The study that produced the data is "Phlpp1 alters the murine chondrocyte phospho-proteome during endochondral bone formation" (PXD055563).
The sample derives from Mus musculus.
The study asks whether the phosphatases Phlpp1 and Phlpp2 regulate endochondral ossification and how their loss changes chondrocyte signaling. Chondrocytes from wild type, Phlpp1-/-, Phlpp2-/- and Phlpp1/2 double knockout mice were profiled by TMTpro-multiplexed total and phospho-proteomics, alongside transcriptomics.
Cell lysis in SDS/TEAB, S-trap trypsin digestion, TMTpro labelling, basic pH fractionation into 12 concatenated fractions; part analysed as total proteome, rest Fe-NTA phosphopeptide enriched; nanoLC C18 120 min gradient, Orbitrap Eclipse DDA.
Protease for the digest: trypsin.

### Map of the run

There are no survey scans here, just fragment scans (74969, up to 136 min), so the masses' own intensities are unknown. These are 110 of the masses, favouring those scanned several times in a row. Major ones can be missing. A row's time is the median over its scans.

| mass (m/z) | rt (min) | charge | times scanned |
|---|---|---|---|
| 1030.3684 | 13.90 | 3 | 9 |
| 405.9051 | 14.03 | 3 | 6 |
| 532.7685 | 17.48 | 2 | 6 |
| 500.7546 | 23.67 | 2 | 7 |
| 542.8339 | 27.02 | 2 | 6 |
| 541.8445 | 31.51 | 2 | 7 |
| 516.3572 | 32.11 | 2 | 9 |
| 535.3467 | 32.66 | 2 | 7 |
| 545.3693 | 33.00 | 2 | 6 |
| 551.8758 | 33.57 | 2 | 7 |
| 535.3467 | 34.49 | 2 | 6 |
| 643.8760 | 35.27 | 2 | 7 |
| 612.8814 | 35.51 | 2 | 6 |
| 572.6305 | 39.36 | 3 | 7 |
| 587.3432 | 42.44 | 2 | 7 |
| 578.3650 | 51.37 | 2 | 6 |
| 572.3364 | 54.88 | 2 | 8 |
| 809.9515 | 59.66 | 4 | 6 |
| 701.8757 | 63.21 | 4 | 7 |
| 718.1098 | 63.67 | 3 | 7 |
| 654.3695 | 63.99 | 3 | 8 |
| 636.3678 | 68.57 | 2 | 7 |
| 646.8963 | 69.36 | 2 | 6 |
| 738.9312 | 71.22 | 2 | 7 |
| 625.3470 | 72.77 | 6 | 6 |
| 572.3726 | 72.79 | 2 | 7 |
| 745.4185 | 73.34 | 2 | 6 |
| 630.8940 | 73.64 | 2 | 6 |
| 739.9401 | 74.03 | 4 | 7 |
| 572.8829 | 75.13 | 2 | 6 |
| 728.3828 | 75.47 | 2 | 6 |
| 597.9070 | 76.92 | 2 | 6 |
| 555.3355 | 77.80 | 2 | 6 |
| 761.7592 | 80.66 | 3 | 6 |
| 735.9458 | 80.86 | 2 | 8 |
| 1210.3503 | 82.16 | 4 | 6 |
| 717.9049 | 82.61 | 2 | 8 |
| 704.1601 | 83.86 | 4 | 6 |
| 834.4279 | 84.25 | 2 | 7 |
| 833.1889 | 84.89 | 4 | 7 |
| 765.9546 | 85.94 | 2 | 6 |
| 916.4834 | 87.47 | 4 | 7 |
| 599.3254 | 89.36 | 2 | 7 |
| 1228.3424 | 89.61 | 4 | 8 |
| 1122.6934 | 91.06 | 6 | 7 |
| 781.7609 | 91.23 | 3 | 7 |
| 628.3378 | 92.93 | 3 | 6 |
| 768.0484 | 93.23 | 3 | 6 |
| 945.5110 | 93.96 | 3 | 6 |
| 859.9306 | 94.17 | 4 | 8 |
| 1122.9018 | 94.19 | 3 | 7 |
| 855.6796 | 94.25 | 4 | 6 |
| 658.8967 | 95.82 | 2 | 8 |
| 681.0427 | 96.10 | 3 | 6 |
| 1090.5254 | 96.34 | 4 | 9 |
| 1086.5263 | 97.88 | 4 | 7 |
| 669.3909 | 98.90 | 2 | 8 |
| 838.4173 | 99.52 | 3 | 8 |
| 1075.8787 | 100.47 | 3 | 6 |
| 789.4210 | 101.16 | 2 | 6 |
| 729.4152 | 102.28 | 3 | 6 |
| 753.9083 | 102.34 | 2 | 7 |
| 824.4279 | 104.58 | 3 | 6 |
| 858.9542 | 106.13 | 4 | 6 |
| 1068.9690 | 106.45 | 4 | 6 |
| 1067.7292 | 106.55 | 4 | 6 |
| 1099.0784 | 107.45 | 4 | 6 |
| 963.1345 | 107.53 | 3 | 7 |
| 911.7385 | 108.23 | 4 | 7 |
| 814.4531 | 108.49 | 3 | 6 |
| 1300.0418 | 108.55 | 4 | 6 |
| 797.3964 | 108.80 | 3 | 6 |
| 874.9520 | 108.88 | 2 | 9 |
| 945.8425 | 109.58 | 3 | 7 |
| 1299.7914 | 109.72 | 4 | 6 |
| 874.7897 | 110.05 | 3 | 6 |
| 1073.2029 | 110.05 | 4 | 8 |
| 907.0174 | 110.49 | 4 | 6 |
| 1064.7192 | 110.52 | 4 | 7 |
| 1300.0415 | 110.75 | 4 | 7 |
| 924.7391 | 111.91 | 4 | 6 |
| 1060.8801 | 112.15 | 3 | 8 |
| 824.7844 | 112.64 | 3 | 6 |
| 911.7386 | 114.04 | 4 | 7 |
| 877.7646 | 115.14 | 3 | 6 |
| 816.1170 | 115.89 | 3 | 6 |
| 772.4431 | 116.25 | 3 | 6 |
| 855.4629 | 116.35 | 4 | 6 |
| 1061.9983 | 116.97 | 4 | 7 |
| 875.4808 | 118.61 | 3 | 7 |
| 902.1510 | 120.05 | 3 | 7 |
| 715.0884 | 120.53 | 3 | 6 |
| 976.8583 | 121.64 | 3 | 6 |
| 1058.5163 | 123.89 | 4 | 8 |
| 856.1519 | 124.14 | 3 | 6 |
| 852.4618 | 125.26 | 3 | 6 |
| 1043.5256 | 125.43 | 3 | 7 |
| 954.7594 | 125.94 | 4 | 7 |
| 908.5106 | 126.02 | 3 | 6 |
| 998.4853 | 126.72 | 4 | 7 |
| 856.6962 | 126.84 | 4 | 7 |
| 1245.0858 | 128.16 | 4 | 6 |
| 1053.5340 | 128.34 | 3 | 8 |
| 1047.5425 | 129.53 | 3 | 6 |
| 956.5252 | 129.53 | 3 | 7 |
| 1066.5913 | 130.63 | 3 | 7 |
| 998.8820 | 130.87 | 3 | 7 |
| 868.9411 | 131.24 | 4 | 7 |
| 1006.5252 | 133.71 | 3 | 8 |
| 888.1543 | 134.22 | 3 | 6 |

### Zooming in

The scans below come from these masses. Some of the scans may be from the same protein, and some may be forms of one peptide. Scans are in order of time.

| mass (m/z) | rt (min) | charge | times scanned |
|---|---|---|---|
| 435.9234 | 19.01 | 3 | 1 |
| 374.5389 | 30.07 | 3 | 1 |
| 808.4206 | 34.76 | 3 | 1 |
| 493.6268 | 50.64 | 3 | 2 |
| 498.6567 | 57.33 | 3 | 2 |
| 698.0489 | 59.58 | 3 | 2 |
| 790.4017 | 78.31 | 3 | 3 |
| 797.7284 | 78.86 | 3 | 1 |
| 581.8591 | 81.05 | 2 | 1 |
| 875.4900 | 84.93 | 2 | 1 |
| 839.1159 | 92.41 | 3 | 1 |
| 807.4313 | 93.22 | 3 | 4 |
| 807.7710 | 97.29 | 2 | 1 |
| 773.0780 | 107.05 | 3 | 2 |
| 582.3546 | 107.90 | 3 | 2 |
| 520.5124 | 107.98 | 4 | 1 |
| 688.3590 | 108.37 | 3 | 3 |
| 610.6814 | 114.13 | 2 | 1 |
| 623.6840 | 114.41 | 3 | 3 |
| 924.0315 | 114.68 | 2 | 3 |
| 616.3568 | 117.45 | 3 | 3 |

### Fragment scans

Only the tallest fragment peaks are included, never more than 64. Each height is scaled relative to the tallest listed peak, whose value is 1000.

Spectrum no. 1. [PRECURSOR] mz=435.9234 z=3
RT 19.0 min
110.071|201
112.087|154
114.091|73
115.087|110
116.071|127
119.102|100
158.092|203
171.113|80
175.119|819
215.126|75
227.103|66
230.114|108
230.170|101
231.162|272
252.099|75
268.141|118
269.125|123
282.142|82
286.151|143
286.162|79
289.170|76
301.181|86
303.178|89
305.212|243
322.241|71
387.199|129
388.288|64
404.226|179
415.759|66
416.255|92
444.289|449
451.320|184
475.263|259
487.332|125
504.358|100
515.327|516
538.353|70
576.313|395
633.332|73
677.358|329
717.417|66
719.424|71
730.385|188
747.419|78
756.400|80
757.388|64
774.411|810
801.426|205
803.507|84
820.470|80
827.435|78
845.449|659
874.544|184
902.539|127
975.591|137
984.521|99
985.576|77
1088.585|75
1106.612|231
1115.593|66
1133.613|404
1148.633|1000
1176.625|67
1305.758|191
Peak labels: 175.119 = y(1) +R, 303.178 = y(2) +Q, 404.226 = y(3) +T, 475.263 = y(4) +A, 576.313 = y(5) +T, 677.358 = y(6) +T, 774.411 = y(7) +P, 845.449 = y(8) +A, 231.162 = b(1)++ +[TMTpro]-R, 416.255 = b(5)++, 902.539 = b(6) +A, 158.092 = y(1)-NH3, 286.151 = y(2)-NH3, 387.199 = y(3)-NH3, 756.400 = y(7)-H2O, 757.388 = y(7)-NH3, 827.435 = y(8)-H2O, 515.327 = b(2)-NH3, 985.576 = b(7)-H2O, 504.358 = a(2), 874.544 = a(6), 1305.758 = p, 230.114 = internal TQ, 112.087 = imm. R-NH3
Interpretation: [TMTpro]-RAPTTATQR
Conf.: very high, 99%
Close rivals: none
Source protein: Ubiquitin-conjugating enzyme E2 J2 (Ube2j2, Q6P073)

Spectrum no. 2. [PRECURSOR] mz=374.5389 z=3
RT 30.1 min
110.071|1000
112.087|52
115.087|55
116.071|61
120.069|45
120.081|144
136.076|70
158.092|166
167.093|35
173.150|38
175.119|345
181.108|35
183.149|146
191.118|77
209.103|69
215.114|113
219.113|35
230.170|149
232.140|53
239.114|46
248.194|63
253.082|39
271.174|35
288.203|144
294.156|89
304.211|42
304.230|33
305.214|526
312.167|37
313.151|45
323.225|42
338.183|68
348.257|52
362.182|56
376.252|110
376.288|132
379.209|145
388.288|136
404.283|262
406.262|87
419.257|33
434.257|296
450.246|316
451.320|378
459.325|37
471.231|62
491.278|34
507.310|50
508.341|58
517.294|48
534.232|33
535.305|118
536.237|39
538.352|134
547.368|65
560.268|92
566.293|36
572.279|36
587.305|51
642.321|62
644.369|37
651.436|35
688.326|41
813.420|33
Peak labels: 175.119 = y(1) +R, 232.140 = y(2) +G, 379.209 = y(3) +F, 450.246 = y(4) +A, 587.305 = y(5) +H, 294.156 = y(5)++, 434.257 = b(1) +[TMTpro]-E, 535.305 = b(2) +T, 158.092 = y(1)-NH3, 215.114 = y(2)-NH3, 362.182 = y(3)-NH3, 517.294 = b(2)-H2O, 406.262 = a(1), 507.310 = a(2), 644.369 = a(3), 181.108 = internal HA-CO, 191.118 = internal AF-CO, 209.103 = internal HA, 219.113 = internal AF, 239.114 = internal TH, 110.071 = imm. H, 112.087 = imm. R-NH3, 120.081 = imm. F, 305.214 = intact tag
Interpretation: [TMTpro]-ETHAFGR
Conf.: very high, 99%
Close rivals: none
Source protein: Ester hydrolase C11orf54 homolog (Q91V76)

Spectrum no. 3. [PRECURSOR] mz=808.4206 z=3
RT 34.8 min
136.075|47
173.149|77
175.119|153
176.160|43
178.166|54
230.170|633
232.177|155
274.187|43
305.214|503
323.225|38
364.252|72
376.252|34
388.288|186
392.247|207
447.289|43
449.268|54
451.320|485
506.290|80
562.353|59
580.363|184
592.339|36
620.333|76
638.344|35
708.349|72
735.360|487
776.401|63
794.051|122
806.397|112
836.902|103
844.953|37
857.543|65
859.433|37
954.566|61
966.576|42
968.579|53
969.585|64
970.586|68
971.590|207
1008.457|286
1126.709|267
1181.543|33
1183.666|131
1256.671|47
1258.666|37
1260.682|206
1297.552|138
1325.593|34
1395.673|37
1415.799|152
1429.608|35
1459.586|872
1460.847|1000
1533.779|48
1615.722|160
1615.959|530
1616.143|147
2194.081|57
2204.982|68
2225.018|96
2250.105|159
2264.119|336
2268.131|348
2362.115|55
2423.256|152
Peak labels: 451.320 = y(1) +K[TMTpro], 580.363 = y(2) +E, 1126.709 = y(4) +NK[TMTpro], 1415.799 = y(7) +SSD, 844.953 = y(10)++ +ASD, 392.247 = b(1) +[TMTpro]-S, 449.268 = b(2) +G, 506.290 = b(3) +G, 620.333 = b(4) +N, 735.360 = b(5) +D, 806.397 = b(6) +A, 1008.457 = b(8) +SD, 1297.552 = b(11) +SSD, 562.353 = y(2)-H2O, 364.252 = a(1), 592.339 = a(4), 2423.256 = p, 305.214 = intact tag
Interpretation: [TMTpro]-SGGNDASDSSDNK[TMTpro]EK[TMTpro]
Conf.: very high, 99%
Close rivals: none
Source protein: Abasic site processing protein HMCES (Hmces, Q8R1M0)

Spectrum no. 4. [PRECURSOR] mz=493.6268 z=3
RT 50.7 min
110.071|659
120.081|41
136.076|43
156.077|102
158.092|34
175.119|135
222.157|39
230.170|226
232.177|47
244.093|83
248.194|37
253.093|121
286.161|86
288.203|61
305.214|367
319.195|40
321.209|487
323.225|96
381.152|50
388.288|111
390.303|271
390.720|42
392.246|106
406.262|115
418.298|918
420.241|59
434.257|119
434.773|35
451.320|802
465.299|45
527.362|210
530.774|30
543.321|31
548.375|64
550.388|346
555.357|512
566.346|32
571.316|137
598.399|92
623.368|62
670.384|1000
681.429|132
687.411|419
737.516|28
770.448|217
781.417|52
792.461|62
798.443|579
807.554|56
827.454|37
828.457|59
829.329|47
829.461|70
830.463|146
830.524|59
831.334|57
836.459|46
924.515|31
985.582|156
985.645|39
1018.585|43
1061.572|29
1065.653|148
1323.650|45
Peak labels: 451.320 = y(1) +K[TMTpro], 550.388 = y(2) +V, 681.429 = y(3) +M, 924.515 = y(5) +DQ, 1061.572 = y(6) +H, 418.298 = b(1) +[TMTpro]-L, 555.357 = b(2) +H, 670.384 = b(3) +D, 798.443 = b(4) +Q, 792.461 = y(4)-NH3, 781.417 = b(4)-NH3, 390.720 = b(4)-H2O++, 390.303 = a(1), 527.362 = a(2), 770.448 = a(4), 244.093 = internal DQ, 253.093 = internal HD, 381.152 = internal HDQ, 110.071 = imm. H, 305.214 = intact tag
Interpretation: [TMTpro]-LHDQMVK[TMTpro]
Conf.: very high, 99%
Close rivals: none
Source protein: Ubiquitin conjugation factor E4 A (Ube4a, E9Q735)

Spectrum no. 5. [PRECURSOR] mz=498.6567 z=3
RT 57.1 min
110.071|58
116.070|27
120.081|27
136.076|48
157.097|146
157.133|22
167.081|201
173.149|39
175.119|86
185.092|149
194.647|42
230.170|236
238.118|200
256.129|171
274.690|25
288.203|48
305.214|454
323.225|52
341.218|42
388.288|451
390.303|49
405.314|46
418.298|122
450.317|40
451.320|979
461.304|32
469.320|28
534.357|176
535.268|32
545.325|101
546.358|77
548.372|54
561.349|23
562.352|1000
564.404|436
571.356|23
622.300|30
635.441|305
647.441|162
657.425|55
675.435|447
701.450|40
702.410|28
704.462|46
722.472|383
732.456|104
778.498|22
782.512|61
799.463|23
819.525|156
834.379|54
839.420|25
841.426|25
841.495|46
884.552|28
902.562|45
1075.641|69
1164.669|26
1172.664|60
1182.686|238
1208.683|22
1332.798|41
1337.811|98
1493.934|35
Peak labels: 451.320 = y(1) +K[TMTpro], 564.404 = y(2) +L, 635.441 = y(3) +A, 722.472 = y(4) +S, 819.525 = y(5) +P, 562.352 = b(2) +K[TMTpro]E, 675.435 = b(3) +L, 704.462 = y(4)-H2O, 545.325 = b(2)-NH3, 657.425 = b(3)-H2O, 405.314 = a(1), 534.357 = a(2), 647.441 = a(3), 157.097 = internal PS-CO, 167.081 = internal PS-H2O, 185.092 = internal PS, 238.118 = internal PSA-H2O, 256.129 = internal PSA, 305.214 = intact tag
Interpretation: K[TMTpro]ELPSALK[TMTpro]
Conf.: moderate, 70%
Close rivals: [TMTpro]-KELPSALK[TMTpro] (very low, 25%)
Source protein: Annexin A2 (Anxa2, P07356)

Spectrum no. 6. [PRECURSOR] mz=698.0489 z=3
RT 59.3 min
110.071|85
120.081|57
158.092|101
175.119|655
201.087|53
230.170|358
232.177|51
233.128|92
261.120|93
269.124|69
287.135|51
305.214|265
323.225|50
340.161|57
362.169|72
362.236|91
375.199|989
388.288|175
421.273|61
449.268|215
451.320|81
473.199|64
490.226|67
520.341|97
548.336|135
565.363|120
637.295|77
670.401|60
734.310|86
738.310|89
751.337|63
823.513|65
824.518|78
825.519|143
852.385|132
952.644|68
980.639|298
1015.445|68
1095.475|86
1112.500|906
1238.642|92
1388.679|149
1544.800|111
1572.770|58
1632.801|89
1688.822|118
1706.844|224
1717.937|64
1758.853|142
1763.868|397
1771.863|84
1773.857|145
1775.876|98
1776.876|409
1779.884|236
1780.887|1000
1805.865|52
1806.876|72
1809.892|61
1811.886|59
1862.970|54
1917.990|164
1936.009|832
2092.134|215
Peak labels: 175.119 = y(1) +R, 375.199 = y(3) +AE, 490.226 = y(4) +D, 637.295 = y(5) +F, 751.337 = y(6) +N, 852.385 = y(7) +T, 1015.445 = y(8) +Y, 1112.500 = y(9) +P, 1544.800 = y(10) +K[TMTpro], 362.236 = b(1) +[TMTpro]-G, 449.268 = b(2) +S, 548.336 = b(3) +V, 980.639 = b(4) +K[TMTpro], 1717.937 = b(10), 158.092 = y(1)-NH3, 287.135 = y(2)-NH3, 473.199 = y(4)-NH3, 734.310 = y(6)-NH3, 1095.475 = y(9)-NH3, 421.273 = a(2), 520.341 = a(3), 952.644 = a(4), 2092.134 = p, 201.087 = internal AE, 362.169 = internal PYT, 738.310 = internal PYTNFD, 120.081 = imm. F, 305.214 = intact tag
Interpretation: [TMTpro]-GSVK[TMTpro]PYTNFDAER
Conf.: very high, 99%
Close rivals: none
Source protein: Annexin A2 (Anxa2, P07356)

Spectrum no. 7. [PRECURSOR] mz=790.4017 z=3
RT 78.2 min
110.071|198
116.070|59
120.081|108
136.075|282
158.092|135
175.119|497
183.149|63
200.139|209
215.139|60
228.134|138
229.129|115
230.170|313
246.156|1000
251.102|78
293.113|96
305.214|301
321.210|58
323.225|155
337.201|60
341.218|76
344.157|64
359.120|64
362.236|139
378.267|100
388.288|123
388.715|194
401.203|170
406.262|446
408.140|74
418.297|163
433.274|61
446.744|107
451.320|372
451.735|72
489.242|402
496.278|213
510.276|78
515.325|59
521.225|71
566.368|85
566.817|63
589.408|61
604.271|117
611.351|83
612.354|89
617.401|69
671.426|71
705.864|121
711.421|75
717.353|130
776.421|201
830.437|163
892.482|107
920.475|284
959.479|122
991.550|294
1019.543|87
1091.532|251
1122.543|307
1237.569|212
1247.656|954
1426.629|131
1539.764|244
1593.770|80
Peak labels: 175.119 = y(1) +R, 246.156 = y(2) +A, 489.242 = y(4) +QD, 604.271 = y(5) +D, 717.353 = y(6) +I, 830.437 = y(7) +L, 959.479 = y(8) +E, 1122.543 = y(9) +Y, 1237.569 = y(10) +D, 1593.770 = y(14), 776.421 = b(4), 388.715 = b(4)++, 920.475 = b(6) +GS, 1019.543 = b(7) +V, 510.276 = b(7)++, 566.817 = b(8)++ +I, 1247.656 = b(9) +D, 705.864 = b(10)++ +Y, 1539.764 = b(11) +E, 158.092 = y(1)-NH3, 229.129 = y(2)-NH3, 344.157 = y(3)-NH3, 515.325 = b(2)-NH3, 451.735 = b(6)-H2O++, 892.482 = a(6), 991.550 = a(7), 293.113 = internal YE, 359.120 = internal DQD, 408.140 = internal DYE, 521.225 = internal IDYE, 136.075 = imm. Y, 305.214 = intact tag
Interpretation: [TMTpro]-RAEDGSVIDYELIDQDAR
Conf.: very high, 99%
Close rivals: none
Source protein: Annexin A2 (Anxa2, P07356)

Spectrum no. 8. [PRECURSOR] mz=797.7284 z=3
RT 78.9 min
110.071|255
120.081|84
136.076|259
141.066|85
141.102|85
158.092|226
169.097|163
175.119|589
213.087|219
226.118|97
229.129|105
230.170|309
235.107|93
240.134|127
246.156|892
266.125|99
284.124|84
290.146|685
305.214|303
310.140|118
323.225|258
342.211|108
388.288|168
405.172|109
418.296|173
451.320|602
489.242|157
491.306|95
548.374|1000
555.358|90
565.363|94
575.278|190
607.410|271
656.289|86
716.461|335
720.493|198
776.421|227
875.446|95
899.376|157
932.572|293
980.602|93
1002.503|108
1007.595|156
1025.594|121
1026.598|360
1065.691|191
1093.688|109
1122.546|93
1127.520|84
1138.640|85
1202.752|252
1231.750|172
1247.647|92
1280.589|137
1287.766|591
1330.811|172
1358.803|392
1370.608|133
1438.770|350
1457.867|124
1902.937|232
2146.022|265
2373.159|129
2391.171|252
Peak labels: 175.119 = y(1) +R, 246.156 = y(2) +A, 489.242 = y(4) +QD, 1122.546 = y(9), 776.421 = b(4), 1902.937 = b(14), 2146.022 = b(16) +QD, 158.092 = y(1)-NH3, 229.129 = y(2)-NH3, 2391.171 = p, 136.076 = imm. Y, 305.214 = intact tag
Interpretation: [TMTpro]-RAEDGSVIDYELIDQDAR with a sodium ion in place of a proton (+21.982 Da); the site is not settled
Conf.: low, 40%
Close rivals: something unlisted (low, 60%)
Source protein: Annexin A2 (Anxa2, P07356), if the peptide is right

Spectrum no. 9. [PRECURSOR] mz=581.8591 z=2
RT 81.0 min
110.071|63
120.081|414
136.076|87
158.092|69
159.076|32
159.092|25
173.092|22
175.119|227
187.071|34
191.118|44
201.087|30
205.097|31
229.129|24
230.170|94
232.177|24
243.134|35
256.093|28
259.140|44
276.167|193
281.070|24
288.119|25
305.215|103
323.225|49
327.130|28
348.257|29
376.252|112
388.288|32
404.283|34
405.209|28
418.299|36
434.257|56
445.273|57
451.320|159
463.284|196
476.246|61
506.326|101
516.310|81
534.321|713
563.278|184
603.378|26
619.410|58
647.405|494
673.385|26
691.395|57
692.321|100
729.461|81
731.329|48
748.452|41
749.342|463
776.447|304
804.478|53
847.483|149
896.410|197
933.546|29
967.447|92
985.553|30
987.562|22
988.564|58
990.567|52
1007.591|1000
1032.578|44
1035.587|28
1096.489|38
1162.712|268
Peak labels: 175.119 = y(1) +R, 729.461 = y(7), 434.257 = b(1) +[TMTpro]-E, 691.395 = b(4) +IGS, 804.478 = b(5) +L, 158.092 = y(1)-NH3, 229.129 = y(2)-NH3, 673.385 = b(4)-H2O, 1162.712 = p, 305.215 = intact tag
Interpretation: [TMTpro]-EIGSLLAR
Conf.: high, 90%
Close rivals: none
Source protein: WD repeat-containing protein 35 (Wdr35, Q8BND3)

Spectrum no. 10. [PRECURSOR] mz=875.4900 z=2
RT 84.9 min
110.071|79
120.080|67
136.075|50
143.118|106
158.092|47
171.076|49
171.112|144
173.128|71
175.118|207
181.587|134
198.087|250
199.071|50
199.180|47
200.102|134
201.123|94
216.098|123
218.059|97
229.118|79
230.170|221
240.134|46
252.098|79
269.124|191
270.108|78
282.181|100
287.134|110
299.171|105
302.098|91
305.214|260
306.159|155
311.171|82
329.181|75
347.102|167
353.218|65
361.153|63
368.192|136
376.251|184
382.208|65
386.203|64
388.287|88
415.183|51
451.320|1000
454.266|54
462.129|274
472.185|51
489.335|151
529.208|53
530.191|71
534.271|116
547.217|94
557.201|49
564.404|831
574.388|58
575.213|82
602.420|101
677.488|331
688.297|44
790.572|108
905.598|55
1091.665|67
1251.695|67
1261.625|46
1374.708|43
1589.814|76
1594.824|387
Peak labels: 451.320 = y(1) +K[TMTpro], 564.404 = y(2) +I, 677.488 = y(3) +I, 790.572 = y(4) +L, 905.598 = y(5) +D, 1091.665 = y(7) +GE, 1251.695 = y(8) +C[Carbamidomethyl], 171.112 = b(2) +VA, 299.171 = b(3) +Q, 386.203 = b(4) +S, 368.192 = b(4)-H2O, 143.118 = a(2), 269.124 = internal AQS-H2O, 287.134 = internal AQS, 302.098 = internal GED, 311.171 = internal QSL-H2O, 329.181 = internal QSL, 347.102 = internal C[Carbamidomethyl]GE, 361.153 = internal SLC[Carbamidomethyl], 415.183 = internal GEDL, 462.129 = internal C[Carbamidomethyl]GED, 305.214 = intact tag
Interpretation: VAQSLC[Carbamidomethyl]GEDLIIK[TMTpro]
Conf.: very high, 99%
Close rivals: none
Source protein: TAR DNA-binding protein 43 (Tardbp, Q921F2)

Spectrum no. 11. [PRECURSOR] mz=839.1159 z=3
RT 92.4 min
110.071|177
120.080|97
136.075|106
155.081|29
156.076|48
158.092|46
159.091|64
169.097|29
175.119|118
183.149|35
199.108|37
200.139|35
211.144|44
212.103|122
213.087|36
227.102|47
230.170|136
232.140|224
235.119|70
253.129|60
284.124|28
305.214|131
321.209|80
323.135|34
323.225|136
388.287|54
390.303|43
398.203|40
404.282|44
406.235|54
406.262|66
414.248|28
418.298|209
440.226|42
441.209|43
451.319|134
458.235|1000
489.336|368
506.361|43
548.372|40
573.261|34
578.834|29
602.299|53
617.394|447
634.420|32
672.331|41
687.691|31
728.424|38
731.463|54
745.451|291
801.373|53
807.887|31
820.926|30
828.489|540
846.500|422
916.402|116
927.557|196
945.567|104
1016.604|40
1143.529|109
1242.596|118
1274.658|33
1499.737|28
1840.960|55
Peak labels: 175.119 = y(1) +R, 232.140 = y(2) +G, 458.235 = y(4) +PE, 573.261 = y(5) +D, 672.331 = y(6) +V, 801.373 = y(7) +E, 916.402 = y(8) +D, 1143.529 = y(10) +NI, 1242.596 = y(11) +V, 1499.737 = y(14) +TGV, 418.298 = b(1) +[TMTpro]-L, 489.336 = b(2) +A, 617.394 = b(3) +Q, 745.451 = b(4) +Q, 846.500 = b(5) +T, 945.567 = b(6) +V, 1016.604 = b(7) +A, 158.092 = y(1)-NH3, 440.226 = y(4)-H2O, 441.209 = y(4)-NH3, 728.424 = b(4)-NH3, 828.489 = b(5)-H2O, 927.557 = b(6)-H2O, 390.303 = a(1), 199.108 = internal PE-CO, 213.087 = internal DP, 227.102 = internal PE, 284.124 = internal PEG, 305.214 = intact tag
Interpretation: [TMTpro]-LAQQTVATGVVNIDEVDPEGR
Conf.: very high, 99%
Close rivals: none
Source protein: Lamin-B2 (Lmnb2, P21619)

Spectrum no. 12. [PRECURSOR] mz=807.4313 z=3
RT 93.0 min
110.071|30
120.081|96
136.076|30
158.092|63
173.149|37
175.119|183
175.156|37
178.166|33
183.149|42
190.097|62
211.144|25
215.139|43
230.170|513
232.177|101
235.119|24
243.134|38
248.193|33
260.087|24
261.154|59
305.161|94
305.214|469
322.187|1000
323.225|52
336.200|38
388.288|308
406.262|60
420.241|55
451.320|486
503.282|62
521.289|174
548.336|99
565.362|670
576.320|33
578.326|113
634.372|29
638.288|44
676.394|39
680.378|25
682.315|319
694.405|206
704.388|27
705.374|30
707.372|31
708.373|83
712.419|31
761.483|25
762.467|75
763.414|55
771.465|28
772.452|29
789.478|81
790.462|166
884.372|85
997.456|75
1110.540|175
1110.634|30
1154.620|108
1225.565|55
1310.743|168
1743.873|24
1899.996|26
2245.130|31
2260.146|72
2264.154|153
Peak labels: 175.119 = y(1) +R, 322.187 = y(2) +F, 682.315 = y(6), 884.372 = y(8) +SD, 997.456 = y(9) +I, 1110.540 = y(10) +I, 1225.565 = y(11) +D, 1899.996 = y(14) +LEK[TMTpro], 406.262 = b(1) +[TMTpro]-T, 521.289 = b(2) +D, 634.372 = b(3) +L, 763.414 = b(4) +E, 1310.743 = b(6) +K[TMTpro]D, 712.419 = b(7)++ +I, 158.092 = y(1)-NH3, 305.161 = y(2)-NH3, 503.282 = b(2)-H2O, 260.087 = internal SGD, 790.462 = internal DLEK[TMTpro], 120.081 = imm. F, 305.214 = intact tag
Interpretation: [TMTpro]-TDLEK[TMTpro]DIISDTSGDFR
Conf.: very high, 99%
Close rivals: none
Source protein: Annexin A2 (Anxa2, P07356)

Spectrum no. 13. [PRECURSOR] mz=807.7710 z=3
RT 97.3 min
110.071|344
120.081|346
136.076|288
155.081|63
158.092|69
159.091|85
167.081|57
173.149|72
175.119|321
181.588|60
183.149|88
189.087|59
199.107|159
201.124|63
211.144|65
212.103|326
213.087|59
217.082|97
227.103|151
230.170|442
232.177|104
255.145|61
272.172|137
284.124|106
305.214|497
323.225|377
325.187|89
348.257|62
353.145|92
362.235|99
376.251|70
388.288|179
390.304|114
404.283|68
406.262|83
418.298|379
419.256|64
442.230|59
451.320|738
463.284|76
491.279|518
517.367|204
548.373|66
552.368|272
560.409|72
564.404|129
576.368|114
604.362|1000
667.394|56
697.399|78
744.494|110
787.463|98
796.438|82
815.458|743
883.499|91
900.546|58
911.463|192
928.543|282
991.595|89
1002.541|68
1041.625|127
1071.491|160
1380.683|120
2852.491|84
Peak labels: 451.320 = y(1) +K[TMTpro], 552.368 = y(2) +T, 667.394 = y(3) +D, 796.438 = y(4) +E, 911.463 = y(5) +D, 1380.683 = y(10), 362.235 = b(1) +[TMTpro]-G, 491.279 = b(2) +E, 604.362 = b(3) +I, 815.458 = b(5) +PN, 928.543 = b(6) +L, 1041.625 = b(7) +L, 463.284 = a(2), 576.368 = a(3), 787.463 = a(5), 900.546 = a(6), 284.124 = internal PEG, 325.187 = internal IPN, 305.214 = intact tag
Interpretation: [TMTpro]-GEIPNLLPEGSVDEDTK[TMTpro]
Conf.: very high, 99%
Close rivals: none
Source protein: Plasminogen activator inhibitor 2, macrophage (Serpinb2, P12388)

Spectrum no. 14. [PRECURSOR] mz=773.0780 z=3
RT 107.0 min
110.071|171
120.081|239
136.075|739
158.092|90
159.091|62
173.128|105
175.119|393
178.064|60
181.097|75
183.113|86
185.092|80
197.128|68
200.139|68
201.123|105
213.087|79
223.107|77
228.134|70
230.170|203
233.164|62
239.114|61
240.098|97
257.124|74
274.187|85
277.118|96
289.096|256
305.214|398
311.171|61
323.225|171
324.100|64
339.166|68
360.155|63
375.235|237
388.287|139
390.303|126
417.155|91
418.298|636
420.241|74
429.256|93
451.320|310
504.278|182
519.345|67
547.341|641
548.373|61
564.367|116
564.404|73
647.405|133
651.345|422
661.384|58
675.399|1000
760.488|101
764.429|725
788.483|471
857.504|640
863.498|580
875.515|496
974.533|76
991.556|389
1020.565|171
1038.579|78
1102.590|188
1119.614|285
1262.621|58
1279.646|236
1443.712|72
Peak labels: 175.119 = y(1) +R, 274.187 = y(2) +V, 375.235 = y(3) +T, 504.278 = y(4) +E, 651.345 = y(5) +F, 764.429 = y(6) +L, 863.498 = y(7) +V, 991.556 = y(8) +Q, 1119.614 = y(9) +Q, 1279.646 = y(10) +C[Carbamidomethyl], 418.298 = b(1) +[TMTpro]-I, 547.341 = b(2) +E, 675.399 = b(3) +Q, 788.483 = b(4) +L, 875.515 = b(5) +S, 1038.579 = b(6) +Y, 158.092 = y(1)-NH3, 974.533 = y(8)-NH3, 1102.590 = y(9)-NH3, 1262.621 = y(10)-NH3, 857.504 = b(5)-H2O, 1020.565 = b(6)-H2O, 390.303 = a(1), 519.345 = a(2), 647.405 = a(3), 760.488 = a(4), 173.128 = internal LS-CO, 183.113 = internal LS-H2O, 200.139 = internal QV-CO, 201.123 = internal LS, 228.134 = internal QV, 257.124 = internal QQ, 277.118 = internal FE, 289.096 = internal C[Carbamidomethyl]Q, 324.100 = internal YC[Carbamidomethyl], 417.155 = internal C[Carbamidomethyl]QQ, 120.081 = imm. F, 136.075 = imm. Y, 305.214 = intact tag
Interpretation: [TMTpro]-IEQLSYC[Carbamidomethyl]QQVLFETVR
Conf.: very high, 99%
Close rivals: none
Source protein: Cytochrome P450 20A1 (Cyp20a1, Q8BKE6)

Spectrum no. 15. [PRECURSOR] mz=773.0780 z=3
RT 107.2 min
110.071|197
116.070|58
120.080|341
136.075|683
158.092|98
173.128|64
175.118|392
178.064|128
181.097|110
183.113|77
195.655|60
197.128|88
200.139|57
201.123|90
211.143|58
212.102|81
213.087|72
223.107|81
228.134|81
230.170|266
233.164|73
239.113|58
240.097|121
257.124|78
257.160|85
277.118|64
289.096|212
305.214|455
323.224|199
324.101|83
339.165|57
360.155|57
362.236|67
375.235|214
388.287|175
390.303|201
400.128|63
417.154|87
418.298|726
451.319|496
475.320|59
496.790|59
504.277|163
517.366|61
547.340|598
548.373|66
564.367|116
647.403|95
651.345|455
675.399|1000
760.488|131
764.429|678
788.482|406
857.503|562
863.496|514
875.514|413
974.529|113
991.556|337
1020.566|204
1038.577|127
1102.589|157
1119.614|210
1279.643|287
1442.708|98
Same precursor as scan 14 and at about the same time. The peaks in common include scan 14's y(3), y(4), y(5), y(6), y(7), y(8), y(9) and y(10).
Peak labels: 175.118 = y(1) +R, 375.235 = y(3) +TV, 504.277 = y(4) +E, 651.345 = y(5) +F, 764.429 = y(6) +L, 863.496 = y(7) +V, 991.556 = y(8) +Q, 1119.614 = y(9) +Q, 1279.643 = y(10) +C[Carbamidomethyl], 1442.708 = y(11) +Y, 418.298 = b(1) +[TMTpro]-I, 547.340 = b(2) +E, 675.399 = b(3) +Q, 788.482 = b(4) +L, 875.514 = b(5) +S, 1038.577 = b(6) +Y, 158.092 = y(1)-NH3, 257.160 = y(2)-NH3, 974.529 = y(8)-NH3, 1102.589 = y(9)-NH3, 857.503 = b(5)-H2O, 1020.566 = b(6)-H2O, 390.303 = a(1), 647.403 = a(3), 760.488 = a(4), 173.128 = internal LS-CO, 183.113 = internal LS-H2O, 200.139 = internal QV-CO, 201.123 = internal LS, 228.134 = internal QV, 257.124 = internal QQ, 277.118 = internal FE, 289.096 = internal C[Carbamidomethyl]Q, 324.101 = internal YC[Carbamidomethyl], 417.154 = internal C[Carbamidomethyl]QQ, 120.080 = imm. F, 136.075 = imm. Y, 305.214 = intact tag
Interpretation: [TMTpro]-IEQLSYC[Carbamidomethyl]QQVLFETVR
Conf.: very high, 99%
Close rivals: none
Source protein: Cytochrome P450 20A1 (Cyp20a1, Q8BKE6)

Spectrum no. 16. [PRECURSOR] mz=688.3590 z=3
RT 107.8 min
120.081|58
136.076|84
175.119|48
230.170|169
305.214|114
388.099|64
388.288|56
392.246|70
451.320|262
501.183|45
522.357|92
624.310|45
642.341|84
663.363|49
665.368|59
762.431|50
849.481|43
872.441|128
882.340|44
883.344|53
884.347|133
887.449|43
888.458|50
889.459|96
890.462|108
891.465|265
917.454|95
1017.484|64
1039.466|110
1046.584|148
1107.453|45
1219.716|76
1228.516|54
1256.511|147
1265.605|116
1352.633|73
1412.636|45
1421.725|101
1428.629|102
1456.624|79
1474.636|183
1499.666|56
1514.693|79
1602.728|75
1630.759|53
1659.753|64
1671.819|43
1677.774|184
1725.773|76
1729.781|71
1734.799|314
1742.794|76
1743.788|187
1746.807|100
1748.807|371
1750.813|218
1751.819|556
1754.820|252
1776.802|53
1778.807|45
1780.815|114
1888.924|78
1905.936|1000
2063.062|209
Peak labels: 451.320 = y(1) +K[TMTpro], 1046.584 = y(6), 1421.725 = y(9) +PYD, 1671.819 = y(11) +YS, 392.246 = b(1) +[TMTpro]-S, 642.341 = b(3) +YS, 1017.484 = b(6) +PYD, 1412.636 = b(9) +MLE[Cation:Na], 1499.666 = b(10) +S, 2063.062 = p, 136.076 = imm. Y, 305.214 = intact tag
Interpretation: [TMTpro]-SYSPYDMLESIK[TMTpro] plus a sodium ion in place of a proton (+21.982 Da), site not determined
Conf.: low, 40%
Close rivals: something unlisted (low, 60%)
Source protein: Annexin A2 (Anxa2, P07356), if the peptide is right

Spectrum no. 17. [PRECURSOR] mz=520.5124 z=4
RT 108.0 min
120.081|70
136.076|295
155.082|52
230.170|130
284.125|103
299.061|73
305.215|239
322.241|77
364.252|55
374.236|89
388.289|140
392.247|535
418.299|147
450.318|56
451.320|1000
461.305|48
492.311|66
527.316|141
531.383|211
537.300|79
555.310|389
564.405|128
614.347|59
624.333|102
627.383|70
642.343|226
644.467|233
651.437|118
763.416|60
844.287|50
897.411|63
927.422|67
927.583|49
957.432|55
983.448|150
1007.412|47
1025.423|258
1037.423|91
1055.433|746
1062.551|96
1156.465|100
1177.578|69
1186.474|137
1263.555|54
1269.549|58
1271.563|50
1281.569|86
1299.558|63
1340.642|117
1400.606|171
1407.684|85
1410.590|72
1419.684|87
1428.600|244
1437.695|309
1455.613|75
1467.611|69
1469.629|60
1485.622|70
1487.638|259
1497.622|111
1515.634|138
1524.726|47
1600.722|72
Peak labels: 451.320 = y(1) +K[TMTpro], 564.405 = y(2) +I, 651.437 = y(3) +S, 1177.578 = y(7), 1340.642 = y(8) +Y, 1437.695 = y(9) +P, 1524.726 = y(10) +S, 392.247 = b(1) +[TMTpro]-S, 555.310 = b(2) +Y, 642.343 = b(3) +S, 1055.433 = b(6) +PYD[Cation:Ca], 1186.474 = b(7) +M, 1299.558 = b(8) +L, 1428.600 = b(9) +E, 1515.634 = b(10) +S, 1419.684 = y(9)-H2O, 537.300 = b(2)-H2O, 624.333 = b(3)-H2O, 1037.423 = b(6)-H2O, 1410.590 = b(9)-H2O, 1497.622 = b(10)-H2O, 364.252 = a(1), 527.316 = a(2), 614.347 = a(3), 1271.563 = a(8), 1400.606 = a(9), 1487.638 = a(10), 136.076 = imm. Y, 305.215 = intact tag
Interpretation: [TMTpro]-SYSPYDMLESIK[TMTpro] + a calcium ion in place of two protons (+37.947 Da) (site open)
Conf.: high, 90%
Close rivals: none
Source protein: Annexin A2 (Anxa2, P07356)

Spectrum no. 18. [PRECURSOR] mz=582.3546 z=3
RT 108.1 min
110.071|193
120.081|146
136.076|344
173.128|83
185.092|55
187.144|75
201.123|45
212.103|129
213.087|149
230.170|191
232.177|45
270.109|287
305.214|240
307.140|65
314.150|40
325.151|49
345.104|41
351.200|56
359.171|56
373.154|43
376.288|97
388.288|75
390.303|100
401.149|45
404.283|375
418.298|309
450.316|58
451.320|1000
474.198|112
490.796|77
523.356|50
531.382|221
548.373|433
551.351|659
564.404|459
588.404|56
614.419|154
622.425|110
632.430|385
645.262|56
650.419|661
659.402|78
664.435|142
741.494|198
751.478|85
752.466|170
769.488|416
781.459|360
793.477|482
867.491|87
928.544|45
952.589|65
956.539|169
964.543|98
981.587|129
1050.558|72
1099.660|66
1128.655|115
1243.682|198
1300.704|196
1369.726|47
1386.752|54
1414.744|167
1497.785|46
Peak labels: 451.320 = y(1) +K[TMTpro], 548.373 = y(2) +P, 404.283 = b(1) +[TMTpro]-V, 551.351 = b(2) +F, 664.435 = b(3) +L, 793.477 = b(4) +E, 956.539 = b(5) +Y, 659.402 = y(3)-NH3, 376.288 = a(1), 523.356 = a(2), 928.544 = a(5), 120.081 = imm. F, 136.076 = imm. Y, 305.214 = intact tag
Interpretation: [TMTpro]-VFLEYIQPK[TMTpro]
Conf.: very high, 99%
Close rivals: none
Source protein: Ubiquitin conjugation factor E4 A (Ube4a, E9Q735)

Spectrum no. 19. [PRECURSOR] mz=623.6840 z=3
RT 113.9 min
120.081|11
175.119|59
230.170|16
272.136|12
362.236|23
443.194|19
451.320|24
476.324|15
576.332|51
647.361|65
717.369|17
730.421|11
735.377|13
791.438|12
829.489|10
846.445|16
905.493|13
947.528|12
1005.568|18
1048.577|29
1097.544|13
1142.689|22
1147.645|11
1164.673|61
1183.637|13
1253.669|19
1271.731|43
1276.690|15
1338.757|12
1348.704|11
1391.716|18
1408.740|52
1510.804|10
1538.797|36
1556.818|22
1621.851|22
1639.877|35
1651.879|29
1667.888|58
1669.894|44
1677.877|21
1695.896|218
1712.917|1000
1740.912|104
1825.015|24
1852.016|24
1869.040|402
Peak labels: 175.119 = y(1) +R, 730.421 = y(6), 829.489 = y(7) +V, 1142.689 = y(10) +VTI, 647.361 = y(11)++ +E[Cation:Na], 1408.740 = y(12) +D, 362.236 = b(1) +[TMTpro]-G, 576.332 = b(3) +VD, 1253.669 = b(9), 272.136 = y(2)-NH3, 1276.690 = y(11)-NH3, 1391.716 = y(12)-NH3, 1869.040 = p
Interpretation: [TMTpro]-GVDEVTIVNILTNR, carrying a sodium ion in place of a proton (+21.982 Da) at an undetermined site
Conf.: low, 40%
Close rivals: something unlisted (low, 60%)
Source protein: Annexin A2 (Anxa2, P07356), if the peptide is right

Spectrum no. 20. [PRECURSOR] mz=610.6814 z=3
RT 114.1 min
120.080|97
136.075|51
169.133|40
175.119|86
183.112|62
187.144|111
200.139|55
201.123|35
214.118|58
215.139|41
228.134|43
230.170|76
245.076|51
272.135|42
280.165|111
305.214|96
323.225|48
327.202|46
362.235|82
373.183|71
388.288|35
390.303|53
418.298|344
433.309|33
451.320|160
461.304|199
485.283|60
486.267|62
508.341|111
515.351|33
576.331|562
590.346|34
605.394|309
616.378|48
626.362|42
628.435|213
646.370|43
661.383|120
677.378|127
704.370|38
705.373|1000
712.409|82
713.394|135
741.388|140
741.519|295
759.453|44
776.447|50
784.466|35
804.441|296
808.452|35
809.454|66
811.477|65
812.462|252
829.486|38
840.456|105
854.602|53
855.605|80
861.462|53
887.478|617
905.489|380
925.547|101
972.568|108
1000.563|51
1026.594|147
Peak labels: -
Interpretation: unknown

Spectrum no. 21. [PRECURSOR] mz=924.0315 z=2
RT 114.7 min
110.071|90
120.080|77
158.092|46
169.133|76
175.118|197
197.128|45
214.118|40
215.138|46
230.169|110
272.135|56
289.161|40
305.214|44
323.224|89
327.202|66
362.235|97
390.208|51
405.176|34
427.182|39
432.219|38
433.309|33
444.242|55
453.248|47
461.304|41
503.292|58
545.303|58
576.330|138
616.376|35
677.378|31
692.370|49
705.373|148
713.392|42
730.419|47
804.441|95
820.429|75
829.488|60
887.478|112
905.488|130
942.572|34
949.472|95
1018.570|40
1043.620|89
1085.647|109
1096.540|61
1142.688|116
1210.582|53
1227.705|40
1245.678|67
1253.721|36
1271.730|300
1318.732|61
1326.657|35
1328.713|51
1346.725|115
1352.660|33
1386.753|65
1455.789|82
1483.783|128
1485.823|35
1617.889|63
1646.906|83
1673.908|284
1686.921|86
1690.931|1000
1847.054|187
Peak labels: 175.118 = y(1) +R, 289.161 = y(2) +N, 390.208 = y(3) +T, 503.292 = y(4) +L, 616.376 = y(5) +I, 730.419 = y(6) +N, 829.488 = y(7) +V, 942.572 = y(8) +I, 1043.620 = y(9) +T, 1142.688 = y(10) +V, 1271.730 = y(11) +E, 1386.753 = y(12) +D, 1485.823 = y(13) +V, 362.235 = b(1) +[TMTpro]-G, 461.304 = b(2) +V, 576.330 = b(3) +D, 705.373 = b(4) +E, 804.441 = b(5) +V, 905.488 = b(6) +T, 1018.570 = b(7) +I, 158.092 = y(1)-NH3, 272.135 = y(2)-NH3, 713.392 = y(6)-NH3, 1253.721 = y(11)-H2O, 887.478 = b(6)-H2O, 433.309 = a(2), 677.378 = a(4), 1847.054 = p, 327.202 = internal IVN, 305.214 = intact tag
Interpretation: [TMTpro]-GVDEVTIVNILTNR
Conf.: very high, 99%
Close rivals: none
Source protein: Annexin A2 (Anxa2, P07356)

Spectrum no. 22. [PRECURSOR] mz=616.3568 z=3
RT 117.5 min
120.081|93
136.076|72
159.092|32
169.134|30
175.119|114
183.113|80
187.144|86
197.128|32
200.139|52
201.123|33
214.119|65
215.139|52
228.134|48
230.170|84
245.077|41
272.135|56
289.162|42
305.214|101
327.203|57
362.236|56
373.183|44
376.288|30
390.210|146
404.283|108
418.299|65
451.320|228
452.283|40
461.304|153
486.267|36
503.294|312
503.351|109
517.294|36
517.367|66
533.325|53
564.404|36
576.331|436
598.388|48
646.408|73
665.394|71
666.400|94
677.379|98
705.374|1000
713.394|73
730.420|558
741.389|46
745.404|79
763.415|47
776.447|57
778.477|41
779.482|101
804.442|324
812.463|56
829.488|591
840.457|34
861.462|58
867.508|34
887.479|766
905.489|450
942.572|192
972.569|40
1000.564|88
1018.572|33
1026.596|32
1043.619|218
The same neutral mass as scan 21, at another charge, but 3 min later. Shared peaks include scan 21's y(1), y(2), y(3), y(4), y(6), y(7), y(8) and y(9).
Peak labels: 175.119 = y(1) +R, 289.162 = y(2) +N, 390.210 = y(3) +T, 503.294 = y(4) +L, 730.420 = y(6) +NI, 829.488 = y(7) +V, 942.572 = y(8) +I, 1043.619 = y(9) +T, 362.236 = b(1) +[TMTpro]-G, 461.304 = b(2) +V, 576.331 = b(3) +D, 705.374 = b(4) +E, 804.442 = b(5) +V, 905.489 = b(6) +T, 1018.572 = b(7) +I, 272.135 = y(2)-NH3, 373.183 = y(3)-NH3, 486.267 = y(4)-NH3, 713.394 = y(6)-NH3, 812.463 = y(7)-NH3, 1026.596 = y(9)-NH3, 887.479 = b(6)-H2O, 1000.564 = b(7)-H2O, 677.379 = a(4), 776.447 = a(5), 183.113 = internal VT-H2O, 187.144 = internal TI-CO, 197.128 = internal TI-H2O, 200.139 = internal NI-CO, 201.123 = internal VT, 214.119 = internal VN, 215.139 = internal TI, 228.134 = internal NI, 245.077 = internal DE, 327.203 = internal IVN, 305.214 = intact tag
Interpretation: [TMTpro]-GVDEVTIVNILTNR
Conf.: very high, 99%
Close rivals: none
Source protein: Annexin A2 (Anxa2, P07356)

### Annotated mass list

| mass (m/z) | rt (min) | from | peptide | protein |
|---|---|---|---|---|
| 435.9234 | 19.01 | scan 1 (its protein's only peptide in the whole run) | [TMTpro]-RAPTTATQR | Ube2j2 (rests on one peptide) |
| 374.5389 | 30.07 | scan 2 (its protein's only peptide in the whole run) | [TMTpro]-ETHAFGR | Ester hydrolase C11orf54 homolog (Q91V76) (rests on one peptide) |
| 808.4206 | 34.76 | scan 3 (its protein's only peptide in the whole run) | [TMTpro]-SGGNDASDSSDNK[TMTpro]EK[TMTpro] | Hmces (rests on one peptide) |
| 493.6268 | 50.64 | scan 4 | [TMTpro]-LHDQMVK[TMTpro] | Ube4a |
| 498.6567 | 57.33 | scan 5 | K[TMTpro]ELPSALK[TMTpro] (site uncertain) | Anxa2 |
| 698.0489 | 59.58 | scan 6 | [TMTpro]-GSVK[TMTpro]PYTNFDAER | Anxa2 |
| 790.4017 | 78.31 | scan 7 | [TMTpro]-RAEDGSVIDYELIDQDAR | Anxa2 |
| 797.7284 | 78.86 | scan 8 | [TMTpro]-RAEDGSVIDYELIDQDAR and a sodium ion in place of a proton (+21.982 Da), position not fixed by the fragments (only a guess) | Anxa2, if the peptide is right |
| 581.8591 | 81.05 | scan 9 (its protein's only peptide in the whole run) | [TMTpro]-EIGSLLAR | Wdr35 (rests on one peptide) |
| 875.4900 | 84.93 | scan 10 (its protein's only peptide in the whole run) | VAQSLC[Carbamidomethyl]GEDLIIK[TMTpro] | Tardbp (rests on one peptide) |
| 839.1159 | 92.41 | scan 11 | [TMTpro]-LAQQTVATGVVNIDEVDPEGR | Lmnb2 |
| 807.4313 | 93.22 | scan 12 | [TMTpro]-TDLEK[TMTpro]DIISDTSGDFR | Anxa2 |
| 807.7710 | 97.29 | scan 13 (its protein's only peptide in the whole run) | [TMTpro]-GEIPNLLPEGSVDEDTK[TMTpro] | Serpinb2 (rests on one peptide) |
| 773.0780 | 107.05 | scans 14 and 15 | [TMTpro]-IEQLSYC[Carbamidomethyl]QQVLFETVR | Cyp20a1 |
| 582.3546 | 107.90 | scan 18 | [TMTpro]-VFLEYIQPK[TMTpro] | Ube4a |
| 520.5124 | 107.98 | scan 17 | [TMTpro]-SYSPYDMLESIK[TMTpro] with a calcium ion in place of two protons (+37.947 Da) (unlocalised) | Anxa2 |
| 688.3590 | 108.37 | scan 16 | [TMTpro]-SYSPYDMLESIK[TMTpro], carrying a sodium ion in place of a proton (+21.982 Da) at an undetermined site (only a guess) | Anxa2, if the peptide is right |
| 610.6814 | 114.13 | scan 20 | unknown | - |
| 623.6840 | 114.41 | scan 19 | [TMTpro]-GVDEVTIVNILTNR with a sodium ion in place of a proton (+21.982 Da); the site is not settled (only a guess) | Anxa2, if the peptide is right |
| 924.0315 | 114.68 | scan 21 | [TMTpro]-GVDEVTIVNILTNR | Anxa2 |
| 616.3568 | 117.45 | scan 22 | [TMTpro]-GVDEVTIVNILTNR | Anxa2 |

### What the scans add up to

- Scans 4 and 18: 2 peptides of Ubiquitin conjugation factor E4 A (Ube4a, E9Q735). These scans cover residues 309-317 and 525-531 of its 1028 residues.
- Scans 5, 6, 7, 12, 17, 21 and 22: 6 peptides of Annexin A2 (Anxa2, P07356). These scans cover residues 25-37, 50-63, 81-88, 153-168, 179-196 and 234-245 of its 339 residues. Scans 8, 16 and 19 may belong here too.